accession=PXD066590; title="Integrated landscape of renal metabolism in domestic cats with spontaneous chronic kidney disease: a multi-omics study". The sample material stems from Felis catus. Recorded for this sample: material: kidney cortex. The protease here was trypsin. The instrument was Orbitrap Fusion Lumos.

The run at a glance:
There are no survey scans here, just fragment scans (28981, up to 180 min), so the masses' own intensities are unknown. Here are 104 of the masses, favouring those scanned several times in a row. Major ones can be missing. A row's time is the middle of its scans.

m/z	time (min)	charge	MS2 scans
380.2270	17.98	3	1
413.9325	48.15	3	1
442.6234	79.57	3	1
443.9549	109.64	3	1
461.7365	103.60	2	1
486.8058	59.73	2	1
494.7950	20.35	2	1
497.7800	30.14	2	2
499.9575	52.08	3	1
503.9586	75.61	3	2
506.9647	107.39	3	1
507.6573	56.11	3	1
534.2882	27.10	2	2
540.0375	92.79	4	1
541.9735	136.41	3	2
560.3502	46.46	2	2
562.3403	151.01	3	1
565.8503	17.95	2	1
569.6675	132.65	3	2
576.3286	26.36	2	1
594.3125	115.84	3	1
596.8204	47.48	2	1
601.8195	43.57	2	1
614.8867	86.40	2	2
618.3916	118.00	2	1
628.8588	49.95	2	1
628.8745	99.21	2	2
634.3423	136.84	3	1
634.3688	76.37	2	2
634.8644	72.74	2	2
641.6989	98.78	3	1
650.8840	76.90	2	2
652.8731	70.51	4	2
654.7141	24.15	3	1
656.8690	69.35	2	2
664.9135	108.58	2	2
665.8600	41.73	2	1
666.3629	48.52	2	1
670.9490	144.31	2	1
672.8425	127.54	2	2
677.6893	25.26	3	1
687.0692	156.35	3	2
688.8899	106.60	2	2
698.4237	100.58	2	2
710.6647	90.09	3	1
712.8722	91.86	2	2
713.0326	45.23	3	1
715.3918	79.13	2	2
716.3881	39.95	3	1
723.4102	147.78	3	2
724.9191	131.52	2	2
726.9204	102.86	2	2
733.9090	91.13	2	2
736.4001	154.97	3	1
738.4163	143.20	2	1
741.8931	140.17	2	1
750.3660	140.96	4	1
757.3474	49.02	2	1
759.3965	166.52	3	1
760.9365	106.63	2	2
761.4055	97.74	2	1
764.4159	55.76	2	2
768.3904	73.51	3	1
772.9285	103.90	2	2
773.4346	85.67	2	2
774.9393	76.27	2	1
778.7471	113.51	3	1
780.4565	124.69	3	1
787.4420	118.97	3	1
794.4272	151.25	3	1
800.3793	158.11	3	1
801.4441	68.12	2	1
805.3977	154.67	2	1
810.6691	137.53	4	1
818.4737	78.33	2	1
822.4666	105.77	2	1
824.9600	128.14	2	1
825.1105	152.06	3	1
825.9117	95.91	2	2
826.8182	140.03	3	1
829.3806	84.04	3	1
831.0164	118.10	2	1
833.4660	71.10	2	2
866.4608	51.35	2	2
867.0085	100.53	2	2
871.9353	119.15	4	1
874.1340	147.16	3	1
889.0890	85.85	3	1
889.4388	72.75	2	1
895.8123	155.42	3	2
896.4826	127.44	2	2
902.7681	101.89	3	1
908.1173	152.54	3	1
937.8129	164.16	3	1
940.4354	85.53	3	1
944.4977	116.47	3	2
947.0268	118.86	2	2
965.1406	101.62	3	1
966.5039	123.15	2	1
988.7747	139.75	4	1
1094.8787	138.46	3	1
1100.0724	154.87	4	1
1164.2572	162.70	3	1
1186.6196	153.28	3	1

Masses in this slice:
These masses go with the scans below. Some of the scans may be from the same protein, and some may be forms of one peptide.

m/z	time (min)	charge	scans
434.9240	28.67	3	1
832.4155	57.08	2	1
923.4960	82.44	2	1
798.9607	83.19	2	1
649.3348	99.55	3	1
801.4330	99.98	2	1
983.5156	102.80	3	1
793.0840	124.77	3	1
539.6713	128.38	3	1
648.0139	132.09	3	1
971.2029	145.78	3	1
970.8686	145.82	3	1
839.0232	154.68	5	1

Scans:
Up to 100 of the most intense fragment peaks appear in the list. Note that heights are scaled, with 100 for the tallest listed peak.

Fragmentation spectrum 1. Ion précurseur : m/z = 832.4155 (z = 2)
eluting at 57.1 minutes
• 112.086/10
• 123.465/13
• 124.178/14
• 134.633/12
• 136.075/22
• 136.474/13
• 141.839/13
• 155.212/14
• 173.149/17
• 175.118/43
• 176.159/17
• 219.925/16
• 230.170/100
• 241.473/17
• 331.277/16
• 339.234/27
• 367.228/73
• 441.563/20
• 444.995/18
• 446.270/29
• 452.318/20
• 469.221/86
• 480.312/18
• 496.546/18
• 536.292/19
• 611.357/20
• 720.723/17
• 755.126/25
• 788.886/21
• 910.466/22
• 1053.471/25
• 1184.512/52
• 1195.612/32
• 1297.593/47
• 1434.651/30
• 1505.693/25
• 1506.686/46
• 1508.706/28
Fragment annotation:
y1	175.12
y3	469.22
y9	1053.47
y10	1184.51
y11	1297.59
b1	367.23
b2	480.31
b3	611.36
b6	910.47
b9	1195.61
a1	339.23
a2	452.32
R-NH3 immonium	112.09
Y immonium	136.08
cleaved tag	230.17
Candidate peptides: {"(+229.16)-HIMGQNVADYMR": "high, 99%"}
Protein: Large ribosomal subunit protein uL18 (RPL5, A0ABI7XNL3)

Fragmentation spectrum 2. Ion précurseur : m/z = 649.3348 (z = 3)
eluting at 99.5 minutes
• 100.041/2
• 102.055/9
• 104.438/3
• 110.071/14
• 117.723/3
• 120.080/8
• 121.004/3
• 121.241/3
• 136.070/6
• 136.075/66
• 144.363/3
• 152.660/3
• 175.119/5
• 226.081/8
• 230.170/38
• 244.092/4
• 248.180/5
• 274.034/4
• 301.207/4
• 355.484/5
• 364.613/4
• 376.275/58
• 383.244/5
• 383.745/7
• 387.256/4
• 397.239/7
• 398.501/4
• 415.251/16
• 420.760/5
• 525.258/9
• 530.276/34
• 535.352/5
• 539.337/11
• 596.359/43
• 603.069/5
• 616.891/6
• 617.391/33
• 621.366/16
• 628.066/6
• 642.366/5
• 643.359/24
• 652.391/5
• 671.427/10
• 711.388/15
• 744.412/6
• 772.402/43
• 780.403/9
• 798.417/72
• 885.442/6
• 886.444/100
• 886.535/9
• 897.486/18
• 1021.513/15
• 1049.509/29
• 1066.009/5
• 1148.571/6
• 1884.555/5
Fragment annotation:
y1	376.28
y2	539.34
y3	596.36
y4	711.39
y5	798.42
y6	897.49
b2	415.25
b3	530.28
b4	643.36
b5	772.40
b6	886.44
b7	1049.51
b8	1148.57
y5-H2O	780.40
b2-H2O	397.24
a2	387.26
a5	744.41
a7	1021.51
internal EN-H2O	226.08
internal EN	244.09
E immonium	102.06
Y immonium	136.08
cleaved tag	230.17
Candidate peptides: {"(+229.16)-QGDLENYVSDGYK(+229.16)": "high, 99%"}
Protein: BAR/IMD domain-containing adapter protein 2 (BAIAP2, A0ABI7ZSN9)

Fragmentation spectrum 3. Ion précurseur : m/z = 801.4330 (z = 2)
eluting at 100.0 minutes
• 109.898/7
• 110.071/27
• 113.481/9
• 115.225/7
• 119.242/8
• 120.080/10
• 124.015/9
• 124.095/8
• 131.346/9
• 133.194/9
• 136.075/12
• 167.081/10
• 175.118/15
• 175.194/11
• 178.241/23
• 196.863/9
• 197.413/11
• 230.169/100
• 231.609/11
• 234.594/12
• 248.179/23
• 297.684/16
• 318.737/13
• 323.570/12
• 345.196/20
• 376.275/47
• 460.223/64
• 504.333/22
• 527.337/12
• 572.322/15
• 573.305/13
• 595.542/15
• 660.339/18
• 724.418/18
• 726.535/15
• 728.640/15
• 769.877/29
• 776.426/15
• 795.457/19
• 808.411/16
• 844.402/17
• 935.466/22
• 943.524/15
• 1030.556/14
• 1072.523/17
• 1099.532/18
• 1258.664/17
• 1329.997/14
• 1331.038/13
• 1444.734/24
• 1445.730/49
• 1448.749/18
Fragment annotation:
y1	376.28
y2	504.33
y4	724.42
y5	795.46
b1	345.20
b2	460.22
b3	573.31
b4	660.34
b7	935.47
F immonium	120.08
Y immonium	136.08
cleaved tag	230.17
Candidate peptides: {"(+229.16)-DDLSFAGYQK(+229.16)": "high, 99%"}
Protein: Toll-like receptor 9 (TWF2, A0ABI8A3K9)

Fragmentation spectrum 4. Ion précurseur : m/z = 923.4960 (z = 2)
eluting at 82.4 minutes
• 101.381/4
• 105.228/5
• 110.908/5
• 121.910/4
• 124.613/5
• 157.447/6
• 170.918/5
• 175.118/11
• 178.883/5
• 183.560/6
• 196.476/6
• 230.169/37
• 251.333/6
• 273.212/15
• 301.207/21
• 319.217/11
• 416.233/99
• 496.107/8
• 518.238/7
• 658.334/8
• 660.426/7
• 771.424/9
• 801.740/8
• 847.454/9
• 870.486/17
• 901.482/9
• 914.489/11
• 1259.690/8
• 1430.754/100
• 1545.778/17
Fragment annotation:
y1	175.12
y8	847.45
y12	1259.69
y15	1430.75
y16	1545.78
b1	301.21
b2	416.23
b6	658.33
b7	771.42
b8	870.49
a1	273.21
precursor-H2O++	914.49
cleaved tag	230.17
Candidate peptides: {"(+229.16)-AN(+0.98)GGGALVENTTVGISR": "high, 99%"}
Protein: N-acetyltaurine hydrolase (PTER, A0ABI7YS32)

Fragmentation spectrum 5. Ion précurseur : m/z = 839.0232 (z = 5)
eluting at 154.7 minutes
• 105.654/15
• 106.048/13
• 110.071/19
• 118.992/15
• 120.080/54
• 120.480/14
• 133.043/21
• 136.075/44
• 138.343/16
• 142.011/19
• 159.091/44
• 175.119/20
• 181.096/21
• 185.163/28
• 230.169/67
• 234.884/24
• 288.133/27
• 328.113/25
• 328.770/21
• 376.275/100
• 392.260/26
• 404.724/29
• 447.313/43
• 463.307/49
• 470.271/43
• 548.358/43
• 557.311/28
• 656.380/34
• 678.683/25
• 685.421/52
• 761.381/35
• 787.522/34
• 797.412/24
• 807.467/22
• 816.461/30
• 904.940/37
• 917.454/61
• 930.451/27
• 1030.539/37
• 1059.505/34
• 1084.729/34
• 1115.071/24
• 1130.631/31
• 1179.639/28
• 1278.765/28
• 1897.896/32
Fragment annotation:
y1	376.28
y2	447.31
y3	548.36
y4	685.42
y5	816.46
y11++	761.38
y13++	904.94
b3	557.31
b4	656.38
b6	917.45
b7	1030.54
internal TW	288.13
internal PDD	328.11
H immonium	110.07
F immonium	120.08
C(cam) immonium	133.04
W immonium	159.09
cleaved tag	230.17
Candidate peptides: {"(+229.16)-TPEVTC(+57.02)LVVDLGPDDSDVQITWFVDNTEMHTAK(+229.16)": "low, 45%", "(+229.16)-TPEVTC(+57.02)LVVDLGPDDSNVQITWFVDNTEMHTAK(+229.16) at M+1": "low, 45%"}
Different peptides fit this precursor.
Protein: a variant or close relative of Ig-like domain-containing protein (A0ABI7Y1J8), if the peptide is right

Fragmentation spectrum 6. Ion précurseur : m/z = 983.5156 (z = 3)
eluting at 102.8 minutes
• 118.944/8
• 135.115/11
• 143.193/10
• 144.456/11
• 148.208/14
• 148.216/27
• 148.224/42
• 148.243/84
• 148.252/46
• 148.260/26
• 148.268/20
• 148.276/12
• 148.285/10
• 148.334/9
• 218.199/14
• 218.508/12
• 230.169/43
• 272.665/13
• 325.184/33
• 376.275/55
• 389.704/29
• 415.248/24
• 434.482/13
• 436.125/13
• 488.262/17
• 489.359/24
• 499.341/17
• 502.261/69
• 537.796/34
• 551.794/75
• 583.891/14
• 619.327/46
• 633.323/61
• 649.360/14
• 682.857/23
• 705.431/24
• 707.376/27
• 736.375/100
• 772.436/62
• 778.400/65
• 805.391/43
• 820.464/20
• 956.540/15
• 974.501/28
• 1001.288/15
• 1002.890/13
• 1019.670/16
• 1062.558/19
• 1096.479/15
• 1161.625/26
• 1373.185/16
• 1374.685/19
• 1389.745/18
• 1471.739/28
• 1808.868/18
Fragment annotation:
y1	376.28
y4	707.38
y5	820.46
y10	1374.69
y11	1471.74
y11++	736.38
b2	415.25
b4	649.36
b4++	325.18
b5	778.40
b5++	389.70
b7++	502.26
b8++	551.79
b9++	633.32
b10++	682.86
cleaved tag	230.17
Candidate peptides: {"(+229.16)-GQPHEPQVYVLPPAQEELSEN(+0.98)K(+229.16)": "fairly high, 95%"}
Protein: Ig-like domain-containing protein (A0ABI7Y1J8)

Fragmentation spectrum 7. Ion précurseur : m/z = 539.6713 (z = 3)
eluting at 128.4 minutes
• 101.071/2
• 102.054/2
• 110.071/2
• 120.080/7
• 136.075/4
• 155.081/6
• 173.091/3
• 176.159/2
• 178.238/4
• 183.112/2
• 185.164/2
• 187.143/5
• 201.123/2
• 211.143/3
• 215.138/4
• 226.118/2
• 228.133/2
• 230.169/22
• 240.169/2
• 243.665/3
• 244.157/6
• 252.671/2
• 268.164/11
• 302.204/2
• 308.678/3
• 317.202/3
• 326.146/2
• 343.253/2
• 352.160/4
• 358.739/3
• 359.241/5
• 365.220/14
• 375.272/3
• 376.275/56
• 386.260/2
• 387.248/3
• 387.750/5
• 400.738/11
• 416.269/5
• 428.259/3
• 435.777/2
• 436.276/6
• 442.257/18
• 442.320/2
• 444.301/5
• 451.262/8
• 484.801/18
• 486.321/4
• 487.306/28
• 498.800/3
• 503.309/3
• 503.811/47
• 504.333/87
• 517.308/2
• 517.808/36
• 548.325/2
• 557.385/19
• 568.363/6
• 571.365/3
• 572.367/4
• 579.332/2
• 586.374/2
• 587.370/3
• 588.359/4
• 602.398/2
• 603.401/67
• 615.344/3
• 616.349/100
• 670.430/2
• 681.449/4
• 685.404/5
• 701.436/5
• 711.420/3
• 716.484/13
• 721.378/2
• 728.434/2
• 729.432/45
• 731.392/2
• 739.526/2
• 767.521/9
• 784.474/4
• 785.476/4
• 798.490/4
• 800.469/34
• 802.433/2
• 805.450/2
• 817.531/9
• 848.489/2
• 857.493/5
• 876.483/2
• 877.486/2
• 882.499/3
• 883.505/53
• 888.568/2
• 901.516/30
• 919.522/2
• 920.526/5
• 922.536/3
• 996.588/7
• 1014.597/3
Fragment annotation:
y1	376.28
y2	504.33
y2++	252.67
y3	603.40
y3++	302.20
y4	716.48
b6	901.52
b6++	451.26
b7	1014.60
y2-H2O	486.32
y2-NH3	487.31
y2-NH3++	244.16
y3-NH3	586.37
b6-H2O	883.51
b6-H2O++	442.26
b7-H2O	996.59
b7-H2O++	498.80
a1	102.05
internal TEK(+229.16)I	701.44
Q immonium	101.07
cleaved tag	230.17
Candidate peptides: {"ETEK(+229.16)IAIVQK(+229.16)": "very low, 35%"}
Protein: Single-pass membrane protein with coiled-coil domains 3 (SMCO3, A0ABI7ZVH3), if the peptide is right

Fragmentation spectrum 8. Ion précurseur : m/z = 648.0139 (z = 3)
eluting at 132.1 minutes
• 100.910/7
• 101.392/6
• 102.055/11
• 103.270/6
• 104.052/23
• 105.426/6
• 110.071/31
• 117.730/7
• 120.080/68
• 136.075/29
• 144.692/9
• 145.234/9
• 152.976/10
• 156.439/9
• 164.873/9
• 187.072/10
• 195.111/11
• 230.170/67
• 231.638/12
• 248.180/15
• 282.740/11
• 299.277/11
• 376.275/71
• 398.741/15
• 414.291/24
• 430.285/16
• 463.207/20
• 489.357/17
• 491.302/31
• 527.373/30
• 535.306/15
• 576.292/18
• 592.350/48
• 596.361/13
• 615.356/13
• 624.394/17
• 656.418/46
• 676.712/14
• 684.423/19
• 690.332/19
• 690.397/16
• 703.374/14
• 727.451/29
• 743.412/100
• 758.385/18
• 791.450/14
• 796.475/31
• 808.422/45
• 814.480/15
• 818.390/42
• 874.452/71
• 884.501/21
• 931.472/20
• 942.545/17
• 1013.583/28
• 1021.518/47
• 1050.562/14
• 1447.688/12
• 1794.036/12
Fragment annotation:
y1	376.28
y2	491.30
y3	592.35
y5	808.42
b2	430.29
b5	743.41
b6	874.45
b7	1021.52
y4-H2O	703.37
y7-H2O	1050.56
b4-H2O	596.36
E immonium	102.06
M immonium	104.05
F immonium	120.08
cleaved tag	230.17
Candidate peptides: {"(+229.16)-ISPSEMFLSETDK(+229.16)": "high, 98%"}
Protein: Cysteine--tRNA ligase, cytoplasmic (CARS1, A0ABI7W6C8)

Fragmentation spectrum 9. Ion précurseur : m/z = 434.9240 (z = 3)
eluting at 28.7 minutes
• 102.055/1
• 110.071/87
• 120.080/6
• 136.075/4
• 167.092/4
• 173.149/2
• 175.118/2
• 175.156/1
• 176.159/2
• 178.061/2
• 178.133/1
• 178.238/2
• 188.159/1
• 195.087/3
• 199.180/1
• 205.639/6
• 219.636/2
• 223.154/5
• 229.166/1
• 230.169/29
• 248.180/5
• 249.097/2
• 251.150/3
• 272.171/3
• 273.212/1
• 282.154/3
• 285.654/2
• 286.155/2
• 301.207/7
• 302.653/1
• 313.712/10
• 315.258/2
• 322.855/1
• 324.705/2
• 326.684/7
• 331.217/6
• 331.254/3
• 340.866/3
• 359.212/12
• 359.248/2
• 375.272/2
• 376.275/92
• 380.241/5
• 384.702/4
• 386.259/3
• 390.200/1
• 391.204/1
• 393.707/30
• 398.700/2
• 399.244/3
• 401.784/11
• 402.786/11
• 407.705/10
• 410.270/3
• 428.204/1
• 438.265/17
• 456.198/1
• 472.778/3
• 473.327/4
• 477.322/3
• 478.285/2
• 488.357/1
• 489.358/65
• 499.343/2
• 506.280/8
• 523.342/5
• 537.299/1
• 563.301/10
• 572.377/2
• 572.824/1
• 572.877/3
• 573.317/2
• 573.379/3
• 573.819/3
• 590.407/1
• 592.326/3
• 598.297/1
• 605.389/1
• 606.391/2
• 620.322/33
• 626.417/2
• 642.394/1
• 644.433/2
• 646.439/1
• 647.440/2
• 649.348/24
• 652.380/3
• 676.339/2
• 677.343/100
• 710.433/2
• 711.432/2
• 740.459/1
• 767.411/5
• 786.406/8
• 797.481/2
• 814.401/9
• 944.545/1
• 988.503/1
Fragment annotation:
y1	376.28
y2	489.36
y3	626.42
y3++	313.71
y5	740.46
y6	797.48
y6++	399.24
y7	944.55
y7++	472.78
b1	359.21
b2	506.28
b3	563.30
b4	620.32
b5	677.34
b6	814.40
b6++	407.71
y1-NH3	359.25
b6-H2O++	398.70
a1	331.22
a2	478.29
a4	592.33
a5	649.35
a6	786.41
internal GH-CO	167.09
internal GH	195.09
internal HI-CO	223.15
internal HI	251.15
E immonium	102.06
H immonium	110.07
F immonium	120.08
cleaved tag	230.17
Candidate peptides: {"(+229.16)-EFGGGHIK(+229.16)": "high, 99%"}
Protein: Toll-like receptor 9 (TWF2, A0ABI8A3K9)

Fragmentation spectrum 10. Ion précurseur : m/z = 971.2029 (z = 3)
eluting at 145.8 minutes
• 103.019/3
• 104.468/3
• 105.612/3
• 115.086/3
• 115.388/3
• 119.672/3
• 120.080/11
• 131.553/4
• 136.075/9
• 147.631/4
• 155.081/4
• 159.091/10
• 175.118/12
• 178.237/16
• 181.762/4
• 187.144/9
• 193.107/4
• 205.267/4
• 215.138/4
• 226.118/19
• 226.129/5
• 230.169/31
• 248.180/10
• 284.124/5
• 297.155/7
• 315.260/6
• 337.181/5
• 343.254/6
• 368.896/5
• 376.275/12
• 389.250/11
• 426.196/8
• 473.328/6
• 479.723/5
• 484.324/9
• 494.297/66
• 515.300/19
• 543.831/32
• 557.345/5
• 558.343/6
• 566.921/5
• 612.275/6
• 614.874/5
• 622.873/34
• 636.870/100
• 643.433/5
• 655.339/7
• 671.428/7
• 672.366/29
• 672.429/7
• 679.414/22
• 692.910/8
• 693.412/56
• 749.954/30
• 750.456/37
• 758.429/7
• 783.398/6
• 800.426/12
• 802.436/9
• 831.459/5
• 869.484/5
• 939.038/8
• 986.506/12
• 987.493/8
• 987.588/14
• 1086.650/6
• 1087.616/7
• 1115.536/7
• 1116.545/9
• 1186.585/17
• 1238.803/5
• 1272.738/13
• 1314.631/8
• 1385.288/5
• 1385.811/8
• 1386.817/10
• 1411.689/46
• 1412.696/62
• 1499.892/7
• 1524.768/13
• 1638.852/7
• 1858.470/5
Fragment annotation:
y1	175.12
y3	389.25
y6	672.37
y7	800.43
y8	986.51
y9	1115.54
y10	1186.59
y11	1314.63
y12	1411.69
y13	1524.77
b1	343.25
b3	515.30
b5	987.59
b5++	494.30
b6	1086.65
b6++	543.83
b7	1272.74
b7++	636.87
b8	1385.81
b8++	693.41
b9++	749.95
y6-NH3	655.34
y7-NH3	783.40
a1	315.26
internal PG	155.08
internal TL-CO	187.14
internal TL	215.14
internal PQ	226.12
internal PGE	284.12
internal PQA	297.16
internal PQAE	426.20
internal PQAEW	612.28
W immonium	159.09
cleaved tag	230.17
b9++ 13C	750.46
y9 13C	1116.55
b8 13C	1386.82
y12 13C	1412.70
Candidate peptides: {"(+229.16)-LGDK(+229.16)DVWILPQAEWQPGETLR at M+2": "high, 99%"}
Protein: Large ribosomal subunit protein mL46 (MRPL46, A0ABI7XL13)

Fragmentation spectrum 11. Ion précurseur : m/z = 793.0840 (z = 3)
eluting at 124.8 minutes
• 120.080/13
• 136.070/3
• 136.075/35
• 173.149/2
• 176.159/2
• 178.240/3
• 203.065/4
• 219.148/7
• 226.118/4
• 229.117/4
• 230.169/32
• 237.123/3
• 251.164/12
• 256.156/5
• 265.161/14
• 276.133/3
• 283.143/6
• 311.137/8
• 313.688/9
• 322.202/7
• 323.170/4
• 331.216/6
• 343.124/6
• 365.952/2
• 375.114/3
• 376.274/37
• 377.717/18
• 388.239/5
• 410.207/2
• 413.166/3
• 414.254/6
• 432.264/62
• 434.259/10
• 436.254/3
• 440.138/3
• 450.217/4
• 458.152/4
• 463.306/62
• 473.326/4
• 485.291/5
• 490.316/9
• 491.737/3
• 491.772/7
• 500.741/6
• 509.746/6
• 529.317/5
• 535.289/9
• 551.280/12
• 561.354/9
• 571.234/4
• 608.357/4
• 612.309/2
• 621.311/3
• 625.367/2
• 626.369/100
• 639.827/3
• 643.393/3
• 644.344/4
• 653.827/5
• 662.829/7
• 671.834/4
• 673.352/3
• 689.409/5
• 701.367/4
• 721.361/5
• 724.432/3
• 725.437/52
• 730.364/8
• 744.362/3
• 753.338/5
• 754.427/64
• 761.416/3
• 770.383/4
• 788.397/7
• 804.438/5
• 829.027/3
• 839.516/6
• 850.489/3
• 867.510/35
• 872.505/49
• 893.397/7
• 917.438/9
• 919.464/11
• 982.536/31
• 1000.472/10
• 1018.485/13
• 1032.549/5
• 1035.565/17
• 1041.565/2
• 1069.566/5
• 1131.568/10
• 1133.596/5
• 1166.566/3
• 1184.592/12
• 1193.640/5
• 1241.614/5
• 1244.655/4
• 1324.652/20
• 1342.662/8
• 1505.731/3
Fragment annotation:
y1	376.27
y2	463.31
y3++	313.69
y4	725.44
y5	872.51
y6	1035.57
y8	1193.64
b1	331.22
b2	432.26
b3	529.32
b4	626.37
b5	754.43
b6	867.51
b7	982.54
b8	1069.57
b9	1184.59
b10	1241.61
b11	1342.66
b12	1505.73
b2-H2O	414.25
b4-H2O	608.36
b6-NH3	850.49
b11-H2O	1324.65
a6	839.52
internal DS	203.07
internal PQ	226.12
internal LD	229.12
internal YF-CO	283.14
internal YF	311.14
internal PPQ	323.17
internal DSDG	375.11
internal YFV	410.21
internal PPQL	436.25
internal PPQLD	551.28
F immonium	120.08
Y immonium	136.08
cleaved tag	230.17
Candidate peptides: {"(+229.16)-TTPPQLDSDGTYFVYSK(+229.16)": "high, 99%"}
Protein: a variant or close relative of Ig-like domain-containing protein (A0ABI7Y1J8)

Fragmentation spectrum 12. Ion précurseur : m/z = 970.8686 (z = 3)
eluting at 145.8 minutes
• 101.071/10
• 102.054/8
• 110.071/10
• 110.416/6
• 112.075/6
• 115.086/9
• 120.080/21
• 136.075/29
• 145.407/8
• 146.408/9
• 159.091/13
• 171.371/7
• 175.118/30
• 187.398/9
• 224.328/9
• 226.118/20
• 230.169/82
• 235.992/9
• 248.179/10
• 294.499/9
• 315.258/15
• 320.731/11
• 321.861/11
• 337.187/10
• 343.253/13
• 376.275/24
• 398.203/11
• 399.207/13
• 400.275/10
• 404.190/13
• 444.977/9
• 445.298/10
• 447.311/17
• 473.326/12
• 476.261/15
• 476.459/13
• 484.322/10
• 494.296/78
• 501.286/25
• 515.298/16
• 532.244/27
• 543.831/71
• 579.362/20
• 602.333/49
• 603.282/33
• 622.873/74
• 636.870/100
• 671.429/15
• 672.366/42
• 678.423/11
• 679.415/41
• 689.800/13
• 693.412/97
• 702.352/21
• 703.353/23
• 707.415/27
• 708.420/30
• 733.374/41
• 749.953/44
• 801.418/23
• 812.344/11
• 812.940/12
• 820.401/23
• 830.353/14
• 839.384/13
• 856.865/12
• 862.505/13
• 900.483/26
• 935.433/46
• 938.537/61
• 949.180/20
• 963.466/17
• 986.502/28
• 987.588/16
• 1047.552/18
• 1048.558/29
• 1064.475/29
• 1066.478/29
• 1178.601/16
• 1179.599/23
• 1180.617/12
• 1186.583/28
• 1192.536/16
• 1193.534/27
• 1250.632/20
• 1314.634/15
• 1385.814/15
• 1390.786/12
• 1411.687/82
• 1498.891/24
Fragment annotation:
y1	175.12
y6	672.37
y8	986.50
y10	1186.58
y11	1314.63
y12	1411.69
b1	343.25
b2	400.28
b3	515.30
b5	987.59
b5++	494.30
b6++	543.83
b7++	636.87
b8	1385.81
b8++	693.41
b9	1498.89
b9++	749.95
b11++	862.51
a1	315.26
Q immonium	101.07
E immonium	102.05
W immonium	159.09
cleaved tag	230.17
Candidate peptides: {"(+229.16)-LGDK(+229.16)DVWILPQAEWQPGETLR at M+1": "high, 99%"}
Protein: Large ribosomal subunit protein mL46 (MRPL46, A0ABI7XL13)

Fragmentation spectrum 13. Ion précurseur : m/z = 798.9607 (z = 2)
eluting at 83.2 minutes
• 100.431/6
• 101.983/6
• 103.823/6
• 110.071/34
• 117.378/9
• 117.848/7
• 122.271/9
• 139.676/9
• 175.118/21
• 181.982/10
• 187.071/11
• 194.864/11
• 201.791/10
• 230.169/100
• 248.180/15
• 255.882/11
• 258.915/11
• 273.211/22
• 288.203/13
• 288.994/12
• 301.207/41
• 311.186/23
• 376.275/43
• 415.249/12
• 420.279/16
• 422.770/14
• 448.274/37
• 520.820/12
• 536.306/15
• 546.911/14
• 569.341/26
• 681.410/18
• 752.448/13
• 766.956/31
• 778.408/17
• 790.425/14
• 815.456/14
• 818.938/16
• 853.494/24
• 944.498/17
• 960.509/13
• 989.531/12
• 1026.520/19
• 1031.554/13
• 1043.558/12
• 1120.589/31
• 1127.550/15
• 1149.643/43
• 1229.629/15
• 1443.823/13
Fragment annotation:
y1	376.28
y4	681.41
y5	752.45
y6	853.49
y9	1149.64
b1	301.21
b2	448.27
a1	273.21
a2	420.28
cleaved tag	230.17
Candidate peptides: {"(+229.16)-AFPAQTAGTFK(+229.16)": "high, 99%"}
Protein: BAR/IMD domain-containing adapter protein 2 (BAIAP2, A0ABI7ZSN9)

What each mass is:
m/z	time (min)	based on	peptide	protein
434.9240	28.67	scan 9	(+229.16)-EFGGGHIK(+229.16)	TWF2
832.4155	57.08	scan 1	(+229.16)-HIMGQNVADYMR	RPL5
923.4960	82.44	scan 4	(+229.16)-AN(+0.98)GGGALVENTTVGISR	PTER
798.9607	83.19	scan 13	(+229.16)-AFPAQTAGTFK(+229.16)	BAIAP2
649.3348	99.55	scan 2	(+229.16)-QGDLENYVSDGYK(+229.16)	BAIAP2
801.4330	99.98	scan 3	(+229.16)-DDLSFAGYQK(+229.16)	TWF2
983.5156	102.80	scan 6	(+229.16)-GQPHEPQVYVLPPAQEELSEN(+0.98)K(+229.16)	Ig-like domain-containing protein (A0ABI7Y1J8)
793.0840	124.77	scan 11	(+229.16)-TTPPQLDSDGTYFVYSK(+229.16)	a variant or close relative of Ig-like domain-containing protein (A0ABI7Y1J8)
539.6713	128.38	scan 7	ETEK(+229.16)IAIVQK(+229.16) (only a guess)	SMCO3, if the peptide is right
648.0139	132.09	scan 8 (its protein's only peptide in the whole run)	(+229.16)-ISPSEMFLSETDK(+229.16)	CARS1 (rests on one peptide)
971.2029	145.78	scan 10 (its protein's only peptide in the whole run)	(+229.16)-LGDK(+229.16)DVWILPQAEWQPGETLR at M+2	MRPL46 (rests on one peptide)
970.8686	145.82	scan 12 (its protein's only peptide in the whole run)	(+229.16)-LGDK(+229.16)DVWILPQAEWQPGETLR at M+1	MRPL46 (rests on one peptide)
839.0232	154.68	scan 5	(+229.16)-TPEVTC(+57.02)LVVDLGPDDSDVQITWFVDNTEMHTAK(+229.16) (only a guess)	a variant or close relative of Ig-like domain-containing protein (A0ABI7Y1J8), if the peptide is right

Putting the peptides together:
- Scans 2 and 13: 2 peptides of BAR/IMD domain-containing adapter protein 2 (BAIAP2, A0ABI7ZSN9). These scans cover residues 172-184 and 475-485 of its 552 residues.
- Scans 3 and 9: 2 peptides of Toll-like receptor 9 (TWF2, A0ABI8A3K9). These scans cover residues 111-118 and 127-136 of its 1324 residues.
- Scans 6 and 11: 2 peptides of Ig-like domain-containing protein (A0ABI7Y1J8) or of its close relatives. Scan 5 may belong here too.